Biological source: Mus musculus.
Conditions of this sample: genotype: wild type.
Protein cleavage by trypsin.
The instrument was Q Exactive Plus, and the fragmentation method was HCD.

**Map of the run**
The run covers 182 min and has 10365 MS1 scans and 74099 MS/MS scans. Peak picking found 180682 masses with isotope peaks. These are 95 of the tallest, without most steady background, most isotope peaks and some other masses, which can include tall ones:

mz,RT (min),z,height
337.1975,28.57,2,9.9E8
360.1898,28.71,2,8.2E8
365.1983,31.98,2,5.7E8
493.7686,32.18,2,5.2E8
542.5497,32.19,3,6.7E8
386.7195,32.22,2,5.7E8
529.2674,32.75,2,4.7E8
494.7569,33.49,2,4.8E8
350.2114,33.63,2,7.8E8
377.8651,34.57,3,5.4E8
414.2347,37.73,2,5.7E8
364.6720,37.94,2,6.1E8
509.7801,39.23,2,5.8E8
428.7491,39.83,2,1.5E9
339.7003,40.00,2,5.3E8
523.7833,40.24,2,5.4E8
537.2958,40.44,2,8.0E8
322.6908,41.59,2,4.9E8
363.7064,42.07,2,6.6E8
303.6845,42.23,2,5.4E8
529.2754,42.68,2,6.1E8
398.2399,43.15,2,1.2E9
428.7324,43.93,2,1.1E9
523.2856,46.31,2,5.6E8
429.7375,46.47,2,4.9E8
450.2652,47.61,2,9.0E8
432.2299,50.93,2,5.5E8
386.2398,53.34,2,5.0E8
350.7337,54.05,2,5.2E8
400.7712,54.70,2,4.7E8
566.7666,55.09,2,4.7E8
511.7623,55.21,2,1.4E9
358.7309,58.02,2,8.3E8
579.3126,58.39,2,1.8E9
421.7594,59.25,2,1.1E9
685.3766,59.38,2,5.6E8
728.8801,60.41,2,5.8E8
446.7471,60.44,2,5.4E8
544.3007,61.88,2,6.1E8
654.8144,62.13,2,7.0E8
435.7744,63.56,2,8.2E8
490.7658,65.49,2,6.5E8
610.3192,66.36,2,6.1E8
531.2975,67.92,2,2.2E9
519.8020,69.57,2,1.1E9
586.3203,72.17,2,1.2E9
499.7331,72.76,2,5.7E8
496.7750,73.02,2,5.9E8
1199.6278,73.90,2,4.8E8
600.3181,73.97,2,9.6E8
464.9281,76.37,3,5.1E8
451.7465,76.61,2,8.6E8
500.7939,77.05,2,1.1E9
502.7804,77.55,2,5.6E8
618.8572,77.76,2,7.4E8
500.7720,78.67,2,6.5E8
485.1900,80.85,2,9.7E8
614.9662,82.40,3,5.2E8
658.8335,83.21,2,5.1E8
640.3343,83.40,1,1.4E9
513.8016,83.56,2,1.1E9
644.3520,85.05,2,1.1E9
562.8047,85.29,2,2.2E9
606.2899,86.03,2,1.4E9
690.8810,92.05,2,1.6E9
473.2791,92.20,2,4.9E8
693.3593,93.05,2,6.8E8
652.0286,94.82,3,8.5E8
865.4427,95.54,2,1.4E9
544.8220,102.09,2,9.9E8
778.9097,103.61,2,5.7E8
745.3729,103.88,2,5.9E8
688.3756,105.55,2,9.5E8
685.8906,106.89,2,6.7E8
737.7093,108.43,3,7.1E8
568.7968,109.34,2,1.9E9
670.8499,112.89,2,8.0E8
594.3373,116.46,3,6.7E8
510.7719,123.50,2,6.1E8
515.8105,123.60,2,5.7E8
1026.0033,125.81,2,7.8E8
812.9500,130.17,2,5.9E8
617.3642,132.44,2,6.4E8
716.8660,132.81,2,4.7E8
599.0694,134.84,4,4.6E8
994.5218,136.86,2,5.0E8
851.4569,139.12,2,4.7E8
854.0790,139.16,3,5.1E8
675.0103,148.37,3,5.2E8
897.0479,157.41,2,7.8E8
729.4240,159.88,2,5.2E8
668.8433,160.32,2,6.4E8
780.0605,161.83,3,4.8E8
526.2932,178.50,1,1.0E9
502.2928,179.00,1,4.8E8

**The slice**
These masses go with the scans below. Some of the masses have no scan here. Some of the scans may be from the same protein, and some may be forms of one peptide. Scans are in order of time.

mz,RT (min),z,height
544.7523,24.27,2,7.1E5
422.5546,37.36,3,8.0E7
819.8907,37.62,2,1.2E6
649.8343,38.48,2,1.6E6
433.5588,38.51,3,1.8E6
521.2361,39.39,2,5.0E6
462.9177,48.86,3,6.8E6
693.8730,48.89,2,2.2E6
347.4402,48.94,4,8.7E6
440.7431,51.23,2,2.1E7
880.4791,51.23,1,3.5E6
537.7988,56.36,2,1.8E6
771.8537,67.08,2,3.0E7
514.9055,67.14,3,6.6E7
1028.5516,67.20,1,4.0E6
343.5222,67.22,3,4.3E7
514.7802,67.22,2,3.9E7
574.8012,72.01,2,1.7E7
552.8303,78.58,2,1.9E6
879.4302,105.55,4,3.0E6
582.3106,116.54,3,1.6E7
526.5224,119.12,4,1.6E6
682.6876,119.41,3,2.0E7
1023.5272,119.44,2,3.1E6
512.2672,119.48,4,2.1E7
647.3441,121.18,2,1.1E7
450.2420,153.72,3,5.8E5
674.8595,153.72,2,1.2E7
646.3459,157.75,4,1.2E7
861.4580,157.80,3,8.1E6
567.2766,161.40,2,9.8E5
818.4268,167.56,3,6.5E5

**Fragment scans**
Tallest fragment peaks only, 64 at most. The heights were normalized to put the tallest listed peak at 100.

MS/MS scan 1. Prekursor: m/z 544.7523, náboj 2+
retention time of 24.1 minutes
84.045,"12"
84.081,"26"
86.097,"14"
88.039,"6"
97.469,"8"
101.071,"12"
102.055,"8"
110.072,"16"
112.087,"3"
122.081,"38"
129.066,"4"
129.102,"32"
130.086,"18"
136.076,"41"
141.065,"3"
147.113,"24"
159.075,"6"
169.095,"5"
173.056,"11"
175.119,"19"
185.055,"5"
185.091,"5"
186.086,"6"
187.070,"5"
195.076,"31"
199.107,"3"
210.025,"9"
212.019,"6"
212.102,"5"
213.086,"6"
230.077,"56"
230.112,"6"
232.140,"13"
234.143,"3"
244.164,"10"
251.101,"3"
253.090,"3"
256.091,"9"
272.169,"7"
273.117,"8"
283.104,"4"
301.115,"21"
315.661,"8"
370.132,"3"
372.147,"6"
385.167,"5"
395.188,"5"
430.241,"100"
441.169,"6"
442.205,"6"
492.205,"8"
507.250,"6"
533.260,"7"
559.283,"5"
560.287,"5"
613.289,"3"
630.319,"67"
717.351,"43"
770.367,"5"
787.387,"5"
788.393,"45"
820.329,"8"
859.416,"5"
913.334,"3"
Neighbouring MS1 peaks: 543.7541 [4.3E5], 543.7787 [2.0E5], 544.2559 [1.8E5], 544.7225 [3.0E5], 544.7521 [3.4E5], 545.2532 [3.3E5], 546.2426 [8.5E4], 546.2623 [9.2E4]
Peptide: DGGAASPATEGR (confident, 99%)
Annotated peaks: y1 (175.119), y2 (232.140), y5 (533.260), y6 (630.319), y6 2+ (315.661), y7 (717.351), y8 (788.393), y9 (859.416), b2 (173.056), b3 (230.077), b4 (301.115), b5 (372.147), y6-NH3 (613.289), y8-H2O (770.367), b4-H2O (283.104), b6-H2O (441.169), a1 (88.039), a4 (273.117), GGA internal (186.086), AAS-H2O internal (212.102), AAS internal (230.112), Imm-E-H2O (84.045), Imm-E (102.055), Imm-R-NH3 (112.087)

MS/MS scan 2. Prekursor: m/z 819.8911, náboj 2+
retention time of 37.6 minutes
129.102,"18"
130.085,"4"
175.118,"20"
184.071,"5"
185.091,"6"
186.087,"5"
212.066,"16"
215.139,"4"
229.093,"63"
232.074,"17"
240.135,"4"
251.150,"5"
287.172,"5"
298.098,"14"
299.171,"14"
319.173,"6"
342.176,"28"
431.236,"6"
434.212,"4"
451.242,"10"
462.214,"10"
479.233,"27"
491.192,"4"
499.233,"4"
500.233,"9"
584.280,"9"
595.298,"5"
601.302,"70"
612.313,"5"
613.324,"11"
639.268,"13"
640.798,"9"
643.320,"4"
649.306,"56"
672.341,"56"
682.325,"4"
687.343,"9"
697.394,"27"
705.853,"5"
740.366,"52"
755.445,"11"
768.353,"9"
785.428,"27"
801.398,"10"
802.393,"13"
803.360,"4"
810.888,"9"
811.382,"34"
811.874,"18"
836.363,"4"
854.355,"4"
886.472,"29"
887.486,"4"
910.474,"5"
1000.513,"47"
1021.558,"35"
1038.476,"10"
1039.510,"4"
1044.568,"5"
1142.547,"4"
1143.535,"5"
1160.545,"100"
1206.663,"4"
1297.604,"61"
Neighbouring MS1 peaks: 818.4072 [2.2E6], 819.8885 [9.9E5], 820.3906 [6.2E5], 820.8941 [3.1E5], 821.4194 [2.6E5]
Peptide: NNIHC[Carbamidomethyl]NTIAPNAGSR (confident, 99%)
Annotated peaks: y1 (175.118), y3 (319.173), y6 (601.302), y7 (672.341), y8 (785.428), y9 (886.472), y10 (1000.513), y11 (1160.545), y12 (1297.604), y12 2+ (649.306), y13 2+ (705.853), b2 (229.093), b3 (342.176), b4 (479.233), b5 (639.268), b7 (854.355), b9 (1038.476), y6-NH3 (584.280), y12-NH3 2+ (640.798), b2-NH3 (212.066), a4 (451.242), precursor-H2O 2+ (810.888), precursor-NH3 2+ (811.382), NA internal (186.087), TI internal (215.139), IH internal (251.150), HC[Carbamidomethyl] internal (298.098)

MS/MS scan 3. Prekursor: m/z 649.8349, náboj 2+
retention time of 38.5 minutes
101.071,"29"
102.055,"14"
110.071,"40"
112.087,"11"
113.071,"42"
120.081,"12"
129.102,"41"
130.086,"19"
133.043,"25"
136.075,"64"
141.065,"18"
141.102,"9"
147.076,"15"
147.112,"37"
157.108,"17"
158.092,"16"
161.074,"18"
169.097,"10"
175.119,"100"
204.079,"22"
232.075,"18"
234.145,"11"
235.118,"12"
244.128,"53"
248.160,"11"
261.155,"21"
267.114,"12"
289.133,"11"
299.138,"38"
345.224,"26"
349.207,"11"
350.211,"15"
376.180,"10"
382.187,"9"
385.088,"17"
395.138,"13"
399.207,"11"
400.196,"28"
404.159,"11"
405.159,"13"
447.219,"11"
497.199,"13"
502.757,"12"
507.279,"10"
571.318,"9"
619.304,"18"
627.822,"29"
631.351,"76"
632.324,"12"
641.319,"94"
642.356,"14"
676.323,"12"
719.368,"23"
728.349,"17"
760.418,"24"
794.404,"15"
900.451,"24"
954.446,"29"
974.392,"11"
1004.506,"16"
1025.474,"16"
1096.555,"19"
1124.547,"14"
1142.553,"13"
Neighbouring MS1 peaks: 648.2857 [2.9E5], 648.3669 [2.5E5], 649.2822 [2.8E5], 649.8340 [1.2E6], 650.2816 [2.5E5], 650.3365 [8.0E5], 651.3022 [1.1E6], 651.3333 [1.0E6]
Peptide: RNQPMTPEAVR (confident, 99%)
Annotated peaks: y1 (175.119), y3 (345.224), y5 (571.318), y8 (900.451), y10 (1142.553), b3 (399.207), b6 (728.349), b8 (954.446), b9 (1025.474), b10 (1124.547), y1-H2O (157.108), y1-NH3 (158.092), b3-NH3 (382.187), a10 (1096.555), precursor-NH3 2+ (641.319), Imm-Q (101.071), Imm-E (102.055), Imm-R-NH3 (112.087)

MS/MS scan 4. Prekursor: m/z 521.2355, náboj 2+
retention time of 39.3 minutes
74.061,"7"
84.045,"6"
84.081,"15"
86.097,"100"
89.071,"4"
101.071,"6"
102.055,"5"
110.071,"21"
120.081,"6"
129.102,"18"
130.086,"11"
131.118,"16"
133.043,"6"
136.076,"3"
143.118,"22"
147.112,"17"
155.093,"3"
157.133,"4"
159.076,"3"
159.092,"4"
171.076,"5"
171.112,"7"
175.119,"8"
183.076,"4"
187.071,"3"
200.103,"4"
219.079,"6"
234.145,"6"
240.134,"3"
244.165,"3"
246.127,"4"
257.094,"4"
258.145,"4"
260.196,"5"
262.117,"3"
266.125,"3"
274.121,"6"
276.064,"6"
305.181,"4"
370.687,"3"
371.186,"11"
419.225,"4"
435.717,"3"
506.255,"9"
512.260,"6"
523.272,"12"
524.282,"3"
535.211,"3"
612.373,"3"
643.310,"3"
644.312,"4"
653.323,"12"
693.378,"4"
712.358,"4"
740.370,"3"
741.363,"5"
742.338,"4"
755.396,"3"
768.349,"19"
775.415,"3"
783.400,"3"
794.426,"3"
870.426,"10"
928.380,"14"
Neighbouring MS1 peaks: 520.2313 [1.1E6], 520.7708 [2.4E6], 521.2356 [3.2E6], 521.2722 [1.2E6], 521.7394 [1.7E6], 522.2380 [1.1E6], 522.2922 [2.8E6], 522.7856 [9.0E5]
Peptide: IC[Carbamidomethyl]DFSNASK (confident, 99%)
Annotated peaks: y1 (147.112), y2 (234.145), y3 (305.181), y4 (419.225), y5 (506.255), y6 (653.323), y7 (768.349), y8 (928.380), b2 (274.121), y1-H2O (129.102), y1-NH3 (130.086), a2 (246.127), AS internal (159.076), C[Carbamidomethyl]D internal (276.064), Imm-K-NH3 (84.081), Imm-L/I (86.097), Imm-F (120.081), Imm-C(cam) (133.043)

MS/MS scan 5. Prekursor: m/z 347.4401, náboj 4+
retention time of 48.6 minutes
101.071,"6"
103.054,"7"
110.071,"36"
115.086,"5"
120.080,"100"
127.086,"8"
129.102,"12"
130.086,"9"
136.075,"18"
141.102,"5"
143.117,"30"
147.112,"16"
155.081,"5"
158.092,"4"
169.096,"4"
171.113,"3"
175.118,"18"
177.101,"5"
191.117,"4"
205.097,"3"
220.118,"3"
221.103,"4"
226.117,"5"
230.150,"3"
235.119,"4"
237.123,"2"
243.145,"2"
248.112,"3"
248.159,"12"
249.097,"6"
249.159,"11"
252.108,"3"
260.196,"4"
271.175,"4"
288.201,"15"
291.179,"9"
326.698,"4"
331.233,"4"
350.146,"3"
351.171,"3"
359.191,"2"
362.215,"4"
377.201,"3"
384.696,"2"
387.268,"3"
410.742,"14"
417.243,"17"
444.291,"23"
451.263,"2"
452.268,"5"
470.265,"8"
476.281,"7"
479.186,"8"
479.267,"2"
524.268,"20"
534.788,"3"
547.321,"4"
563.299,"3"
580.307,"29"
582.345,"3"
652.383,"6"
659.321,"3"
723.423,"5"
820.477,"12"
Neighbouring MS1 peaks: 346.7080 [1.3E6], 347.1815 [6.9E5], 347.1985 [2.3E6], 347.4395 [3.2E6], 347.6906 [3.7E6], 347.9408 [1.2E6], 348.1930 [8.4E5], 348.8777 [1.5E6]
Peptide: FGPQHPAAHGVLR (confident, 99%)
Annotated peaks: y1 (175.118), y2 (288.201), y3 (387.268), y4 (444.291), y5 2+ (291.179), y6 (652.383), y6 2+ (326.698), y7 (723.423), y7 2+ (362.215), y8 (820.477), y8 2+ (410.742), y9 2+ (479.267), b2 (205.097), y1-NH3 (158.092), y2-NH3 (271.175), y10-NH3 2+ (534.788), a2 (177.101), GP-CO internal (127.086), PA-CO internal (141.102), GP internal (155.081), PA internal (169.096), PQ internal (226.117), HP internal (235.119), Imm-Q (101.071), Imm-H (110.071), Imm-F (120.080)

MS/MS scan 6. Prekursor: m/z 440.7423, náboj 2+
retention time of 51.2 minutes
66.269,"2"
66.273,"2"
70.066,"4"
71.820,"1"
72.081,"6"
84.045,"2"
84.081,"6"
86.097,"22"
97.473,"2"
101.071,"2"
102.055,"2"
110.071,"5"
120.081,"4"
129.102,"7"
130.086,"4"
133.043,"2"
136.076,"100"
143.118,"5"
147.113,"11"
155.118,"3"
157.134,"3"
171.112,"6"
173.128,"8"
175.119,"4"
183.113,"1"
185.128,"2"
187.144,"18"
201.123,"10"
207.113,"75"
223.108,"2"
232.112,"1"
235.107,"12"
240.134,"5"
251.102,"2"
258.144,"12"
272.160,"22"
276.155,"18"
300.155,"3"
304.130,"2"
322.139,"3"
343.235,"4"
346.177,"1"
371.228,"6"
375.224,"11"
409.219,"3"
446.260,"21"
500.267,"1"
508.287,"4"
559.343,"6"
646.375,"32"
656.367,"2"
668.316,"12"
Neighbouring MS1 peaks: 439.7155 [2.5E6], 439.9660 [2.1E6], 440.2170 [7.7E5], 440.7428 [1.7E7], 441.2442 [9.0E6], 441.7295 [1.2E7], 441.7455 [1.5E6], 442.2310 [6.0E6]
Peptide: AYSIAVEK (confident, 99%)
Annotated peaks: y1 (147.113), y2 (276.155), y3 (375.224), y4 (446.260), y5 (559.343), y6 (646.375), b2 (235.107), b3 (322.139), y1-H2O (129.102), y1-NH3 (130.086), y2-H2O (258.144), b3-H2O (304.130), a2 (207.113), AV-CO internal (143.118), IA-CO internal (157.134), AV internal (171.112), SI-CO internal (173.128), SI-H2O internal (183.113), IA internal (185.128), SI internal (201.123), YS-CO internal (223.108), YS internal (251.102), SIA internal (272.160), AVE internal (300.155), SIAV internal (371.228), Imm-V (72.081), Imm-E-H2O (84.045), Imm-K-NH3 (84.081), Imm-L/I (86.097), Imm-E (102.055), Imm-Y (136.076)

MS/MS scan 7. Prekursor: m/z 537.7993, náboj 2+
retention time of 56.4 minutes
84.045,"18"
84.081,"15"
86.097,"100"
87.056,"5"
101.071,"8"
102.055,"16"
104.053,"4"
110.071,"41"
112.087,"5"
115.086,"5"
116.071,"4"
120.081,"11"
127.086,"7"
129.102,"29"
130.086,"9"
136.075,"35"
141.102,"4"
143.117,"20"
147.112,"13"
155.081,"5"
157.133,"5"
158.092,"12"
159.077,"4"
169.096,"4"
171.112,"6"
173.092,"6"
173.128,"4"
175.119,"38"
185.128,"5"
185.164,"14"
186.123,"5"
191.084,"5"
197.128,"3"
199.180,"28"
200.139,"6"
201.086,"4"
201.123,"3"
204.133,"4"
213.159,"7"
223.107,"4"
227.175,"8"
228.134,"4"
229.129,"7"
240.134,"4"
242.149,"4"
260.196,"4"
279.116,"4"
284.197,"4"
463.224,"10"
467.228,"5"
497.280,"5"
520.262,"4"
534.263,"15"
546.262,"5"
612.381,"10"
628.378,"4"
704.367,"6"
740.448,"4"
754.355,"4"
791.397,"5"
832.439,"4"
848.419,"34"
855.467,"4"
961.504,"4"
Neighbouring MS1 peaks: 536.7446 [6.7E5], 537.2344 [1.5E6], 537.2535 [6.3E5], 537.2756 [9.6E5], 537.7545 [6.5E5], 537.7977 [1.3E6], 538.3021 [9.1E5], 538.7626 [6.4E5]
Peptide: LLGSGLAGGSSR (confident, 99%)
Annotated peaks: y1 (175.119), y5 (463.224), y6 (534.263), y8 (704.367), y9 (791.397), y10 (848.419), y11 (961.504), b2 (227.175), b3 (284.197), y1-NH3 (158.092), a2 (199.180), LG-CO internal (143.117), LA-CO internal (157.133), LG internal (171.112), LA internal (185.128), GLA internal (242.149), Imm-L/I (86.097), Imm-R-NH3 (112.087)

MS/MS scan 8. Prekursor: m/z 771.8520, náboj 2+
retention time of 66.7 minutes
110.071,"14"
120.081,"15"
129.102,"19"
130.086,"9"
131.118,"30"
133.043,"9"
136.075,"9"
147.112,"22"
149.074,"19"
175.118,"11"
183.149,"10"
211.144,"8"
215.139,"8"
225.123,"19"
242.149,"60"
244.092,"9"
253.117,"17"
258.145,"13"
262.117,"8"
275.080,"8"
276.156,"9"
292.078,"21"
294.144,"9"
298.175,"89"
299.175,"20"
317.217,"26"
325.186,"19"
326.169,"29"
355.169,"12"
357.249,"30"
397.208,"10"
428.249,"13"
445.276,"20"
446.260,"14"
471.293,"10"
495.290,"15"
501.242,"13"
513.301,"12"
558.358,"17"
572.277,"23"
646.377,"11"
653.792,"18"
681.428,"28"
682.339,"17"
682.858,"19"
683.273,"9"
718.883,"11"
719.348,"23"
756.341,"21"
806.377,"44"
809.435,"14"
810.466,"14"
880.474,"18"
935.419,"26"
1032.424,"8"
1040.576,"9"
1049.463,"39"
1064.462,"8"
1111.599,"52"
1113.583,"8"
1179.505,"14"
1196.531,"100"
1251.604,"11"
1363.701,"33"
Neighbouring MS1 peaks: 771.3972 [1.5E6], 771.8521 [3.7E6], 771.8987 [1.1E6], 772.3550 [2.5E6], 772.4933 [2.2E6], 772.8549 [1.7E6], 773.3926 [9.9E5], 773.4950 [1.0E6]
Compared with scan 6, this peptide measures about 662.22 Da heavier. Recurring here: that scan's y1, y2, y4 and y6.
Peptide: MC[Carbamidomethyl]NEQAYSIAVEK (probable, 90%)
Annotated peaks: y1 (147.112), y2 (276.156), y4 (446.260), y6 (646.377), y7 (809.435), y8 (880.474), y11 (1251.604), b2 (292.078), y1-H2O (129.102), y1-NH3 (130.086), y2-H2O (258.145), y4-H2O (428.249), Imm-C(cam) (133.043), Imm-Y (136.075)

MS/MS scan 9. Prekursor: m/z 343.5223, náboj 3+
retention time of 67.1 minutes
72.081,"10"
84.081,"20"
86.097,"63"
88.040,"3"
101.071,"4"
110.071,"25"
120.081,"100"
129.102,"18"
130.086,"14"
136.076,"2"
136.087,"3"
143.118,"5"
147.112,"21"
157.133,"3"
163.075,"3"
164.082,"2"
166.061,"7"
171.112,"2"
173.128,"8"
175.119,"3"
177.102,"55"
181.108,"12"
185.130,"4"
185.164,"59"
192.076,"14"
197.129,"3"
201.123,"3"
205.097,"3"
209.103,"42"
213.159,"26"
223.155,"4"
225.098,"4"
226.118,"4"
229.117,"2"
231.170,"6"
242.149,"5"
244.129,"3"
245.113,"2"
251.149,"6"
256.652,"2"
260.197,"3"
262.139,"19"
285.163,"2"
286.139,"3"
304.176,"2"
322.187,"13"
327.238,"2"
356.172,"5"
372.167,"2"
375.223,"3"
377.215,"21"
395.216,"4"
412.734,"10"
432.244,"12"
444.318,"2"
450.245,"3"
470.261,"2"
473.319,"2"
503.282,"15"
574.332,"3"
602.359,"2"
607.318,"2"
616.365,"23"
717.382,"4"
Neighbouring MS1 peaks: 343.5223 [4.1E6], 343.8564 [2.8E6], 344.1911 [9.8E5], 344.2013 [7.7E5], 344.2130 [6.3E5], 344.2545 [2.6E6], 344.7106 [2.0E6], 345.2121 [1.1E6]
Peptide: GFAHLAGLDK (confident, 99%)
Annotated peaks: y1 (147.112), y2 (262.139), y3 (375.223), y4 (432.244), y5 (503.282), y6 (616.365), y7 2+ (377.215), y8 2+ (412.734), b2 (205.097), y1-H2O (129.102), y1-NH3 (130.086), y2-H2O (244.129), y2-NH3 (245.113), a2 (177.102), GL-CO internal (143.118), LA-CO internal (157.133), GL internal (171.112), AH-CO internal (181.108), LA internal (185.130), LD-CO internal (201.123), AH internal (209.103), HL-CO internal (223.155), LD internal (229.117), LAG internal (242.149), HL internal (251.149), GLD internal (286.139), AHL internal (322.187), FAH internal (356.172), Imm-K-NH3 (84.081), Imm-L/I (86.097), Imm-D (88.040), Imm-H (110.071), Imm-F (120.081)

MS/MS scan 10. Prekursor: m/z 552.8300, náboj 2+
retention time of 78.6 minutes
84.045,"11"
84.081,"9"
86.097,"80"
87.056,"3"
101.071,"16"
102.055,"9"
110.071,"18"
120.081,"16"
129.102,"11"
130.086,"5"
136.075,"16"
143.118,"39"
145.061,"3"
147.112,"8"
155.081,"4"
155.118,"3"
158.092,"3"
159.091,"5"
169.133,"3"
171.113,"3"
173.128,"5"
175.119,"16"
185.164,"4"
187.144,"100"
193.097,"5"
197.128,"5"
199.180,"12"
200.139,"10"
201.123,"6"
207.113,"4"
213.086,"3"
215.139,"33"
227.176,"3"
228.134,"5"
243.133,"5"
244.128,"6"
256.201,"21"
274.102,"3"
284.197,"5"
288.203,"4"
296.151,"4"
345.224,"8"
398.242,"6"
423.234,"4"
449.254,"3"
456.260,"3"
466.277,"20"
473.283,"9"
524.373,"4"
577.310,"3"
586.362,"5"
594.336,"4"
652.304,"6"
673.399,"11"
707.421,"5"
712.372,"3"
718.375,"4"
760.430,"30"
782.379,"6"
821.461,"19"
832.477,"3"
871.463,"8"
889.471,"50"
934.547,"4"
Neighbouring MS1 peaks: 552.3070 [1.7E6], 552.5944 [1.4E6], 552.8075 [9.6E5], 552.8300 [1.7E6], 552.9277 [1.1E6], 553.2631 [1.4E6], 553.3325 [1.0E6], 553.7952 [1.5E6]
Peptide: [Carbamidomethyl]-LLNIQPPPR (probable, 90%)
Annotated peaks: y1 (175.119), y4 (466.277), y5 (594.336), y6 (707.421), y7 (821.461), y8 (934.547), b1 (171.113), b2 (284.197), b3 (398.242), y1-NH3 (158.092), y4-NH3 (449.254), y5-NH3 (577.310), a1 (143.118), a2 (256.201), Imm-Q-NH3 (84.045), Imm-L/I (86.097), Imm-N (87.056), Imm-Q (101.071)

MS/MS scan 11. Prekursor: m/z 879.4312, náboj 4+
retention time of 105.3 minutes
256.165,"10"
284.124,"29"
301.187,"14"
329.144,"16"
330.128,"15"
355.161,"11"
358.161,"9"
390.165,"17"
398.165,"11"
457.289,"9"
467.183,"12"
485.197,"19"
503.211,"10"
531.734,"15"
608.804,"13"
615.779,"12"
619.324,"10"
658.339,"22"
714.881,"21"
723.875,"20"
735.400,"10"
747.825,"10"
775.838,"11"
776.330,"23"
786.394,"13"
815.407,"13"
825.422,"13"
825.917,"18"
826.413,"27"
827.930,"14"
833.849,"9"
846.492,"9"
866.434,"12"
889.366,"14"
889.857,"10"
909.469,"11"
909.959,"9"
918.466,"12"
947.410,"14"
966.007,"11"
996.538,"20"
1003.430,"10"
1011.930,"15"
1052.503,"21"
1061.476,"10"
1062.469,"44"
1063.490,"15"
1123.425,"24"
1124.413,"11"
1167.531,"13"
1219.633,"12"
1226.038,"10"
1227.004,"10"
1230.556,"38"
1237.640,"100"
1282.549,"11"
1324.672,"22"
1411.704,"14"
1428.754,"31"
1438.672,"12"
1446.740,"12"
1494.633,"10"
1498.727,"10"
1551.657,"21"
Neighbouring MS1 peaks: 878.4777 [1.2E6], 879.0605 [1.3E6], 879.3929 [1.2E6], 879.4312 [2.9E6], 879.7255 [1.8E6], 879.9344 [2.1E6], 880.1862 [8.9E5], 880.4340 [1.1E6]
Peptide: SLHTASPSHGIQVLPEYLPADAPAPDQTDSSGQK (possible, 60%)
Annotated peaks: y10 (1062.469), y10 2+ (531.734), y12 (1230.556), y12 2+ (615.779), b12 2+ (608.804), b13 2+ (658.339), b14 (1428.754), b14 2+ (714.881), b16 2+ (827.930), b17 2+ (909.469), b18 2+ (966.007), y9-H2O (947.410), PAD internal (284.124), PADA internal (355.161), PEY internal (390.165)

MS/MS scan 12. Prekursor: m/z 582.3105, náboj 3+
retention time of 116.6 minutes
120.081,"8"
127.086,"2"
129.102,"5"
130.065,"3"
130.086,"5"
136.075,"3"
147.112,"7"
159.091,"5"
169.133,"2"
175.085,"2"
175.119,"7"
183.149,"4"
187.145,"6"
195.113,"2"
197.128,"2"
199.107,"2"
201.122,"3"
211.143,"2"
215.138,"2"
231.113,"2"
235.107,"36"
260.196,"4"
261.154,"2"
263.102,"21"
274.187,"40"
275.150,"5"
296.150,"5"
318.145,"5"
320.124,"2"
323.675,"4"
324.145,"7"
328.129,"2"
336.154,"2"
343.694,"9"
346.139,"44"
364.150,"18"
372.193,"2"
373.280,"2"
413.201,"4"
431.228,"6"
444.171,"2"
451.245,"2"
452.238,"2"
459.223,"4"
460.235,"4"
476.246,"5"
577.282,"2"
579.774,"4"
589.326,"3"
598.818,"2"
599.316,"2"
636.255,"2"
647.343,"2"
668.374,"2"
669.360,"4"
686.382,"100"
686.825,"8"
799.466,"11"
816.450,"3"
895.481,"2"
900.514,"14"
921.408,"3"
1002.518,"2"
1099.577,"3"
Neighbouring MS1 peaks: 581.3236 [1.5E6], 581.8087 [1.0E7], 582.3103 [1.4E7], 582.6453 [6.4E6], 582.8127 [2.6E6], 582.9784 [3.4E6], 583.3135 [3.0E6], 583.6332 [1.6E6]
Peptide: HWKPPPWNDVDILK (confident, 99%)
Annotated peaks: y1 (147.112), y2 (260.196), y3 (373.280), y3 2+ (187.145), y7 (816.450), y8 (1002.518), y9 (1099.577), y10 2+ (598.818), y11 2+ (647.343), b2 (324.145), b3 (452.238), b4 2+ (275.150), b5 2+ (323.675), b9 2+ (579.774), b11 2+ (686.825), y1-H2O (129.102), y1-NH3 (130.086), a2 (296.150), Imm-W (159.091), y10 2+ M+1 (599.316)

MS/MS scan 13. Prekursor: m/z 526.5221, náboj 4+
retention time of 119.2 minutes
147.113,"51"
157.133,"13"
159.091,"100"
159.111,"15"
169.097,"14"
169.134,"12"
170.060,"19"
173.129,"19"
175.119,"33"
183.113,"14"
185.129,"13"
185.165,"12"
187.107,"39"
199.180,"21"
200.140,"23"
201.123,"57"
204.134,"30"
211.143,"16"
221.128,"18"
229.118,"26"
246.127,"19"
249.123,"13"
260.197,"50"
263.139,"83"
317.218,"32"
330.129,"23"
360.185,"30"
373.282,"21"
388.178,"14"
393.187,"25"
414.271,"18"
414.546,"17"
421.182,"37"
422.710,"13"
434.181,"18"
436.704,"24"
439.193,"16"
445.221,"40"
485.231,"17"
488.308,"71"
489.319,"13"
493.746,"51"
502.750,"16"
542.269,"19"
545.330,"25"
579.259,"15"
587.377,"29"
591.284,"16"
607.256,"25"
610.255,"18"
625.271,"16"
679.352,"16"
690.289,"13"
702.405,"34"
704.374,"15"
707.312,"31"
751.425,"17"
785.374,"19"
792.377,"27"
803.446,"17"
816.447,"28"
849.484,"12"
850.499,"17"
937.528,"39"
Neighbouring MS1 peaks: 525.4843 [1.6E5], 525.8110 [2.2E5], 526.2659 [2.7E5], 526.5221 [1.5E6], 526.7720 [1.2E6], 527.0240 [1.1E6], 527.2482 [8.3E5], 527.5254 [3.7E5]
Compared with scan 12, this peptide measures about 358.15 Da heavier. The peaks in common include scan 12's y1, y2, y3 and y7. Moved by the same mass, divided by the ion's charge: that scan's b5 2+ to 502.750 (b8 2+ here).
Peptide: ETAHWK[Carbamidomethyl]PPPWNDVDILK (likely, 75%)
Annotated peaks: y1 (147.113), y2 (260.197), y3 (373.282), y4 (488.308), y5 (587.377), y6 (702.405), y7 (816.447), b4 (439.193), b5 (625.271), b8 2+ (502.750), b4-H2O (421.182), b5-H2O (607.256), b6-H2O (792.377), b7-H2O 2+ (445.221), b8-H2O 2+ (493.746), b9-H2O 2+ (542.269), DVD internal (330.129), PPPWND internal (707.312), Imm-W (159.091)

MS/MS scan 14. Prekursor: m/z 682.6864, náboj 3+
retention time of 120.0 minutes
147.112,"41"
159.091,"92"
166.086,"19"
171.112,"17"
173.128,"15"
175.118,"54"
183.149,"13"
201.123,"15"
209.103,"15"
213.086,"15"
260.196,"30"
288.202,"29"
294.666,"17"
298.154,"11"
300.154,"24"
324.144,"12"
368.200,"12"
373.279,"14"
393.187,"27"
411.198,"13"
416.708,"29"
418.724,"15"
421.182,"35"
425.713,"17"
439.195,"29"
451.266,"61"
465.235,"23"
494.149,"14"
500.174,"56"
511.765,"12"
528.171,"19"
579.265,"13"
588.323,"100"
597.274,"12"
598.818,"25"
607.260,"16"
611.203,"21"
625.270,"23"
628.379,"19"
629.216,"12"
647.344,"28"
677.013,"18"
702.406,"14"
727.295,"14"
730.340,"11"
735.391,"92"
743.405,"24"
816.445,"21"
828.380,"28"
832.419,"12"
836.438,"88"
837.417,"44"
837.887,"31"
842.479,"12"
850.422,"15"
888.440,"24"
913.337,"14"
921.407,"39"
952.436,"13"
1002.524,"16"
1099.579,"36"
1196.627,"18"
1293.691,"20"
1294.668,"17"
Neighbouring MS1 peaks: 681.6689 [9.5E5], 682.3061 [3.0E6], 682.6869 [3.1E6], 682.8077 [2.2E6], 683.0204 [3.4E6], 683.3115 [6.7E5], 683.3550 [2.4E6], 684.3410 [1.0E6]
Compared with scan 12, the neutral mass is about 301.13 Da heavier. Recurring here: scan 12's y1, y2, y3, y7, y8, y9, y10 2+ and y11 2+. Moved by the same mass, divided by the ion's charge: that scan's b2 to 625.270 (b5 here), b4 2+ to 425.713 (b7 2+ here), b9 2+ to 730.340 (b12 2+ here).
Peptide: ETAHWKPPPWNDVDILK (confident, 99%)
Annotated peaks: y1 (147.112), y2 (260.196), y3 (373.279), y6 (702.406), y7 (816.445), y8 (1002.524), y9 (1099.579), y10 (1196.627), y10 2+ (598.818), y11 (1293.691), y11 2+ (647.344), b4 (439.195), b5 (625.270), b7 (850.422), b7 2+ (425.713), b12 2+ (730.340), b2-H2O (213.086), b4-H2O (421.182), b5-H2O (607.260), b7-H2O 2+ (416.708), b8-H2O 2+ (465.235), b14-H2O 2+ (828.380), a4 (411.198), a5 (597.274), precursor-NH3 3+ (677.013), Imm-W (159.091)

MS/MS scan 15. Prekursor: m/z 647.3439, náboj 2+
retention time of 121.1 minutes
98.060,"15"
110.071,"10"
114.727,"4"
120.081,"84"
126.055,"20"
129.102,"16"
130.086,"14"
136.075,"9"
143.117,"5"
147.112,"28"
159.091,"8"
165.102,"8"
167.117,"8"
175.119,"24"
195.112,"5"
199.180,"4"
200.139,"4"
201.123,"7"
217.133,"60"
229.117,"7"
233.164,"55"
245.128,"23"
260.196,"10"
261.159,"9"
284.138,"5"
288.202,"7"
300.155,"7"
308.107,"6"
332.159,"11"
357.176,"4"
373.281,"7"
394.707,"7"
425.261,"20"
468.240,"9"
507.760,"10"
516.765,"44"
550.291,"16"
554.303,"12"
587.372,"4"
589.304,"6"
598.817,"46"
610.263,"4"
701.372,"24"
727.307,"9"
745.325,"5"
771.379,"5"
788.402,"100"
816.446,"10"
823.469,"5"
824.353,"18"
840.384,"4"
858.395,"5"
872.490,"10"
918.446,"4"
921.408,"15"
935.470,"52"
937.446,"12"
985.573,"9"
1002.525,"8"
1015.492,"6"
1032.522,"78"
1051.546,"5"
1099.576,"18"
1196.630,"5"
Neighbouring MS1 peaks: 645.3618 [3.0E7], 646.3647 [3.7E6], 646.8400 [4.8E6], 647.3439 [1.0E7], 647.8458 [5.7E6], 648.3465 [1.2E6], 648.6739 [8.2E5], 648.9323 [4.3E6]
Compared with scan 12, the neutral mass is about 451.24 Da lighter. The peaks in common include scan 12's y1, y2, y3, y7, y8, y9 and y10 2+.
Peptide: PPPWNDVDILK (confident, 99%)
Annotated peaks: y1 (147.112), y2 (260.196), y3 (373.281), y5 (587.372), y7 (816.446), y8 (1002.525), y9 (1099.576), y9 2+ (550.291), y10 (1196.630), y10 2+ (598.817), b2 (195.112), b8 (921.408), y1-H2O (129.102), y1-NH3 (130.086), a2 (167.117), Imm-W (159.091)
Further peaks fit a co-eluting peptide: FLPFSFEHIR (2+, m/z 646.84): y1 (175.119), b2 (261.159), y2 (288.202), y3 (425.261), y4 (554.303), y5 (701.372), y6 (788.402), y7 (935.470), y8 (1032.522)

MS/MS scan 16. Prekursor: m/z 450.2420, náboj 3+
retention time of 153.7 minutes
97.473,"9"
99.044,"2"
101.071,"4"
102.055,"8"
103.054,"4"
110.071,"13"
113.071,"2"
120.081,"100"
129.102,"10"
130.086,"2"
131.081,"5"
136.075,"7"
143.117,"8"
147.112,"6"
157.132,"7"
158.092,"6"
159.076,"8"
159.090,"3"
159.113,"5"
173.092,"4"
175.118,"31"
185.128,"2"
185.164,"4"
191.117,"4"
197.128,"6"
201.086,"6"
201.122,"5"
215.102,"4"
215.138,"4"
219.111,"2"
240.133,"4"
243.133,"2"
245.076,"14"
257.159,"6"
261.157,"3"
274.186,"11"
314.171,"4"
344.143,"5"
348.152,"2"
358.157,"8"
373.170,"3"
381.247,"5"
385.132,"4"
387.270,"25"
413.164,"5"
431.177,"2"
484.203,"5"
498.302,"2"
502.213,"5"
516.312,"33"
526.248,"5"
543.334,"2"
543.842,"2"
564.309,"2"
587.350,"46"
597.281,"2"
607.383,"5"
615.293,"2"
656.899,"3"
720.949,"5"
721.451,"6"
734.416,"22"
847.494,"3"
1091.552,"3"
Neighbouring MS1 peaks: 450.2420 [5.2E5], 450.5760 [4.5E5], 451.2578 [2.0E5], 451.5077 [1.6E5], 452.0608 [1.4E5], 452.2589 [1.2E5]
Peptide: ASVDELFAEIVR (confident, 99%)
Annotated peaks: y1 (175.118), y2 (274.186), y3 (387.270), y4 (516.312), y5 (587.350), y6 (734.416), y7 (847.494), b2 (159.076), b4 (373.170), b5 (502.213), b6 (615.293), y1-NH3 (158.092), y2-NH3 (257.159), y4-H2O (498.302), b3-H2O (240.133), b5-H2O (484.203), b6-H2O (597.281), a2 (131.081), AE-CO internal (173.092), FA-CO internal (191.117), AE internal (201.086), VD internal (215.102), EL-CO internal (215.138), FA internal (219.111), EL internal (243.133), DE internal (245.076), LF internal (261.157), AEI internal (314.171), VDE internal (344.143), FAE internal (348.152), DEL internal (358.157), SVDE internal (431.177), Imm-E (102.055), Imm-F (120.081)

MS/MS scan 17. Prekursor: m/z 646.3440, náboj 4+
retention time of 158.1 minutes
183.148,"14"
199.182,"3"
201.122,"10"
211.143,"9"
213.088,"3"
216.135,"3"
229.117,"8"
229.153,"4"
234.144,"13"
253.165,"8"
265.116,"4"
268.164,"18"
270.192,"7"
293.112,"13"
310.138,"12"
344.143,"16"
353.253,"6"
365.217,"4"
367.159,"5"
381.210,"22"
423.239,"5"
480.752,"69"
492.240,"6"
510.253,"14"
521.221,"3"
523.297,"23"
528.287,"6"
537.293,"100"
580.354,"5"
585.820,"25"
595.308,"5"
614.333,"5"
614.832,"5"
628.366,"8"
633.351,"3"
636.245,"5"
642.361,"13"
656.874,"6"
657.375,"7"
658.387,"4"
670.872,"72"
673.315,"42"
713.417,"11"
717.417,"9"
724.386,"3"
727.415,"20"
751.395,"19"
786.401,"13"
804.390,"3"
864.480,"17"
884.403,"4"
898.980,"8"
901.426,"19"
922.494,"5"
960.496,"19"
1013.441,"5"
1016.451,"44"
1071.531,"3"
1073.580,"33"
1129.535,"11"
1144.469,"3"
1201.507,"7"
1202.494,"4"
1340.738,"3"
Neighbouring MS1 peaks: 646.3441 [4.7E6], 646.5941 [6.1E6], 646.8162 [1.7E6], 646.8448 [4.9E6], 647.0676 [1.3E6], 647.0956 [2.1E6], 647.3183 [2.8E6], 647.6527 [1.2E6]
Peptide: IRPGGVHQDLPLGLLDDIYEFSK (confident, 99%)
Annotated peaks: y2 (234.144), y3 (381.210), y4 (510.253), y5 (673.315), y6 (786.401), y7 (901.426), y8 (1016.451), y9 (1129.535), b2 (270.192), b6 (580.354), b7 (717.417), b8 2+ (423.239), b9 (960.496), b9 2+ (480.752), b10 (1073.580), b10 2+ (537.293), b11 2+ (585.820), b12 2+ (642.361), b13 (1340.738), b13 2+ (670.872), b14 2+ (727.415), b17 2+ (898.980), y2-H2O (216.135), y4-H2O (492.240), y7-NH3 (884.403), y19-NH3 2+ (1071.531), b2-NH3 (253.165), b10-H2O 2+ (528.287), b12-H2O 2+ (633.351), LP-CO internal (183.148), DL-CO internal (201.122), LP internal (211.143), DL internal (229.117), YE-CO internal (265.116), PLG internal (268.164), YE internal (293.112), LDD internal (344.143), DIYE internal (521.221)

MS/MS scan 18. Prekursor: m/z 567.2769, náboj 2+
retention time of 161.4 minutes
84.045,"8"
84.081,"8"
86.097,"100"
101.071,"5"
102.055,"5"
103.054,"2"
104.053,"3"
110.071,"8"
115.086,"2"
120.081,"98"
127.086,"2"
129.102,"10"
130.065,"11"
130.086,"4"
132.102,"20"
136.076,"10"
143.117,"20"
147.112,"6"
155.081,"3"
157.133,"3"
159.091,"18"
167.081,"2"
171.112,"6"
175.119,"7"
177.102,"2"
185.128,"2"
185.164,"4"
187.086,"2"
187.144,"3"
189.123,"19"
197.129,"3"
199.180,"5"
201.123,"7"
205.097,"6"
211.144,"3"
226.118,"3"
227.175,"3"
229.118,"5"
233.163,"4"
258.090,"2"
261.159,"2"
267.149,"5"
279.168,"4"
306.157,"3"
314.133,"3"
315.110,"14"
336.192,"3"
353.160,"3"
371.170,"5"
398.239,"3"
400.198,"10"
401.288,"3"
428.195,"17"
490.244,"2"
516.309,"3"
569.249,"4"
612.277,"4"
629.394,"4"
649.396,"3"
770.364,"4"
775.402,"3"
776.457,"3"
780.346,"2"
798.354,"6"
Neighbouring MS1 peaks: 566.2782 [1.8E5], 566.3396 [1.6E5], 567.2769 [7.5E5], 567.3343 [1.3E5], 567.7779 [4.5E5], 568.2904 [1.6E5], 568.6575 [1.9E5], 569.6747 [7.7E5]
Peptide: C[Carbamidomethyl]PGIPSWFGL (confident, 99%)
Annotated peaks: y1 (132.102), y2 (189.123), y3 (336.192), b2 (258.090), b3 (315.110), b4 (428.195), b6 (612.277), b7 (798.354), y2-H2O (171.112), b7-H2O (780.346), a4 (400.198), a7 (770.364), PG-CO internal (127.086), PG internal (155.081), FG-CO internal (177.102), FG internal (205.097), IP internal (211.144), PSW-H2O internal (353.160), PSW internal (371.170), Imm-L/I (86.097), Imm-F (120.081), Imm-W (159.091)

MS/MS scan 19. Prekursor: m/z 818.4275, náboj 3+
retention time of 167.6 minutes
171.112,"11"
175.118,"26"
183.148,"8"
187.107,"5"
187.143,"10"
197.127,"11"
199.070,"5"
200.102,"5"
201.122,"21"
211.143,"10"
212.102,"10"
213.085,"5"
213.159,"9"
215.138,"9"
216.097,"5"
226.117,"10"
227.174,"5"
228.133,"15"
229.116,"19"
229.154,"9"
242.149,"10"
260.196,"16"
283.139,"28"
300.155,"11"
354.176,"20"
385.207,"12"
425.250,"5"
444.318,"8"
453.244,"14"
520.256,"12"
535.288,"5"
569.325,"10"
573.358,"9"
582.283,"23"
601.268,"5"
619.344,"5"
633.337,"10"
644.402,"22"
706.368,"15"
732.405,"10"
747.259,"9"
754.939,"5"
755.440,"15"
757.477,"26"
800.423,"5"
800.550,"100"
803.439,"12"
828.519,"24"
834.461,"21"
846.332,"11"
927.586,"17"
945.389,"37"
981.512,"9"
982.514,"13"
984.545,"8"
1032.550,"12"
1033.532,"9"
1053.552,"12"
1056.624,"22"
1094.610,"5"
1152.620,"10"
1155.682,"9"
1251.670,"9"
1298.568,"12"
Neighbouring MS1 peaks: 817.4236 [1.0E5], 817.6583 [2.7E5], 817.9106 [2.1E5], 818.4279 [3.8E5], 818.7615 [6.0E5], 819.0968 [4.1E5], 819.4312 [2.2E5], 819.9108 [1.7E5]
Peptide: N[Deamidated]AIDDGC[Carbamidomethyl]VVPGAGAVEVALAEALIK (probable, 95%)
Annotated peaks: y2 (260.196), y3 2+ (187.143), y4 (444.318), y5 (573.358), y6 (644.402), y7 (757.477), y8 (828.519), y9 (927.586), y10 (1056.624), y11 (1155.682), y16 2+ (754.939), b3 (300.155), b7 (747.259), b8 (846.332), b9 (945.389), b14 (1298.568), AGA internal (200.102), PGA internal (226.117), GAV internal (228.133), PGAG internal (283.139), PGAGA internal (354.176), ALAE internal (385.207), PGAGAV internal (453.244)

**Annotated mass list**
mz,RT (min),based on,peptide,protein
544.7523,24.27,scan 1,DGGAASPATEGR,Clasp1
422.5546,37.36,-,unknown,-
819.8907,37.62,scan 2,NNIHC[Carbamidomethyl]NTIAPNAGSR,Hsd17b4
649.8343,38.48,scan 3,RNQPMTPEAVR,Hsd17b4
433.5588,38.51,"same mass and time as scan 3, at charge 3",RNQPMTPEAVR,Hsd17b4
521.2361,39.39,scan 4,IC[Carbamidomethyl]DFSNASK,Hsd17b4
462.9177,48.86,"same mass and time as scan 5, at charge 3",FGPQHPAAHGVLR,Ndufs2
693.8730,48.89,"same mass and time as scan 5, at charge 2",FGPQHPAAHGVLR,Ndufs2
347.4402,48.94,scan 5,FGPQHPAAHGVLR,Ndufs2
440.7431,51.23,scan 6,AYSIAVEK,Ndufs2
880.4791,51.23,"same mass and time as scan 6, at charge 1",AYSIAVEK,Ndufs2
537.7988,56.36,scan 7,LLGSGLAGGSSR,Clasp1
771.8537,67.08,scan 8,MC[Carbamidomethyl]NEQAYSIAVEK,Ndufs2
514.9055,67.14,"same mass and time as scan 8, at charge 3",MC[Carbamidomethyl]NEQAYSIAVEK,Ndufs2
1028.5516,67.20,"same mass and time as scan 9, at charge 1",GFAHLAGLDK,Ndufs2
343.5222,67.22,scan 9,GFAHLAGLDK,Ndufs2
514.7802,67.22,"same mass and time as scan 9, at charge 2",GFAHLAGLDK,Ndufs2
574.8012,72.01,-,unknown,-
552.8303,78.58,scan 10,[Carbamidomethyl]-LLNIQPPPR,Ndufs2
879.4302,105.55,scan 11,SLHTASPSHGIQVLPEYLPADAPAPDQTDSSGQK (uncertain),"Magi1, if the peptide is right"
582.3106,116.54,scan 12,HWKPPPWNDVDILK,Ndufs2
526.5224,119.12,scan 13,ETAHWK[Carbamidomethyl]PPPWNDVDILK (uncertain),"Ndufs2, if the peptide is right"
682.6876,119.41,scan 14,ETAHWKPPPWNDVDILK,Ndufs2
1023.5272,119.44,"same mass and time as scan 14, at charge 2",ETAHWKPPPWNDVDILK,Ndufs2
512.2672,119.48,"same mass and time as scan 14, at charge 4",ETAHWKPPPWNDVDILK,Ndufs2
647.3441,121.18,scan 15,PPPWNDVDILK,Ndufs2
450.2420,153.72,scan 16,ASVDELFAEIVR,Rap2b
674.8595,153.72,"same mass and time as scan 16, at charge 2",ASVDELFAEIVR,Rap2b
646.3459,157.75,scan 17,IRPGGVHQDLPLGLLDDIYEFSK,Ndufs2
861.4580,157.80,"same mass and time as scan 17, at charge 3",IRPGGVHQDLPLGLLDDIYEFSK,Ndufs2
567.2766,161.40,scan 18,C[Carbamidomethyl]PGIPSWFGL,Mrpl23
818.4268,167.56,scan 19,N[Deamidated]AIDDGC[Carbamidomethyl]VVPGAGAVEVALAEALIK,Cct6a

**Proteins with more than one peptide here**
- Scans 1 and 7: 2 peptides of CLIP-associating protein 1 (Clasp1, Q80TV8). These scans cover residues 692-703 and 1215-1226 of its 1535 residues.
- Scans 2, 3 and 4: 3 peptides of Peroxisomal multifunctional enzyme type 2 (Hsd17b4, P51660). These scans cover residues 185-199, 260-270 and 276-284 of its 735 residues.
- Scans 5, 6, 8, 9, 10, 12, 14, 15 and 17: 9 peptides of NADH dehydrogenase [ubiquinone] iron-sulfur protein 2, mitochondrial (Ndufs2, Q91WD5). These scans cover residues 57-73, 84-96, 145-166, 227-249 and 428-437 of its 463 residues. Scan 13 may belong here too.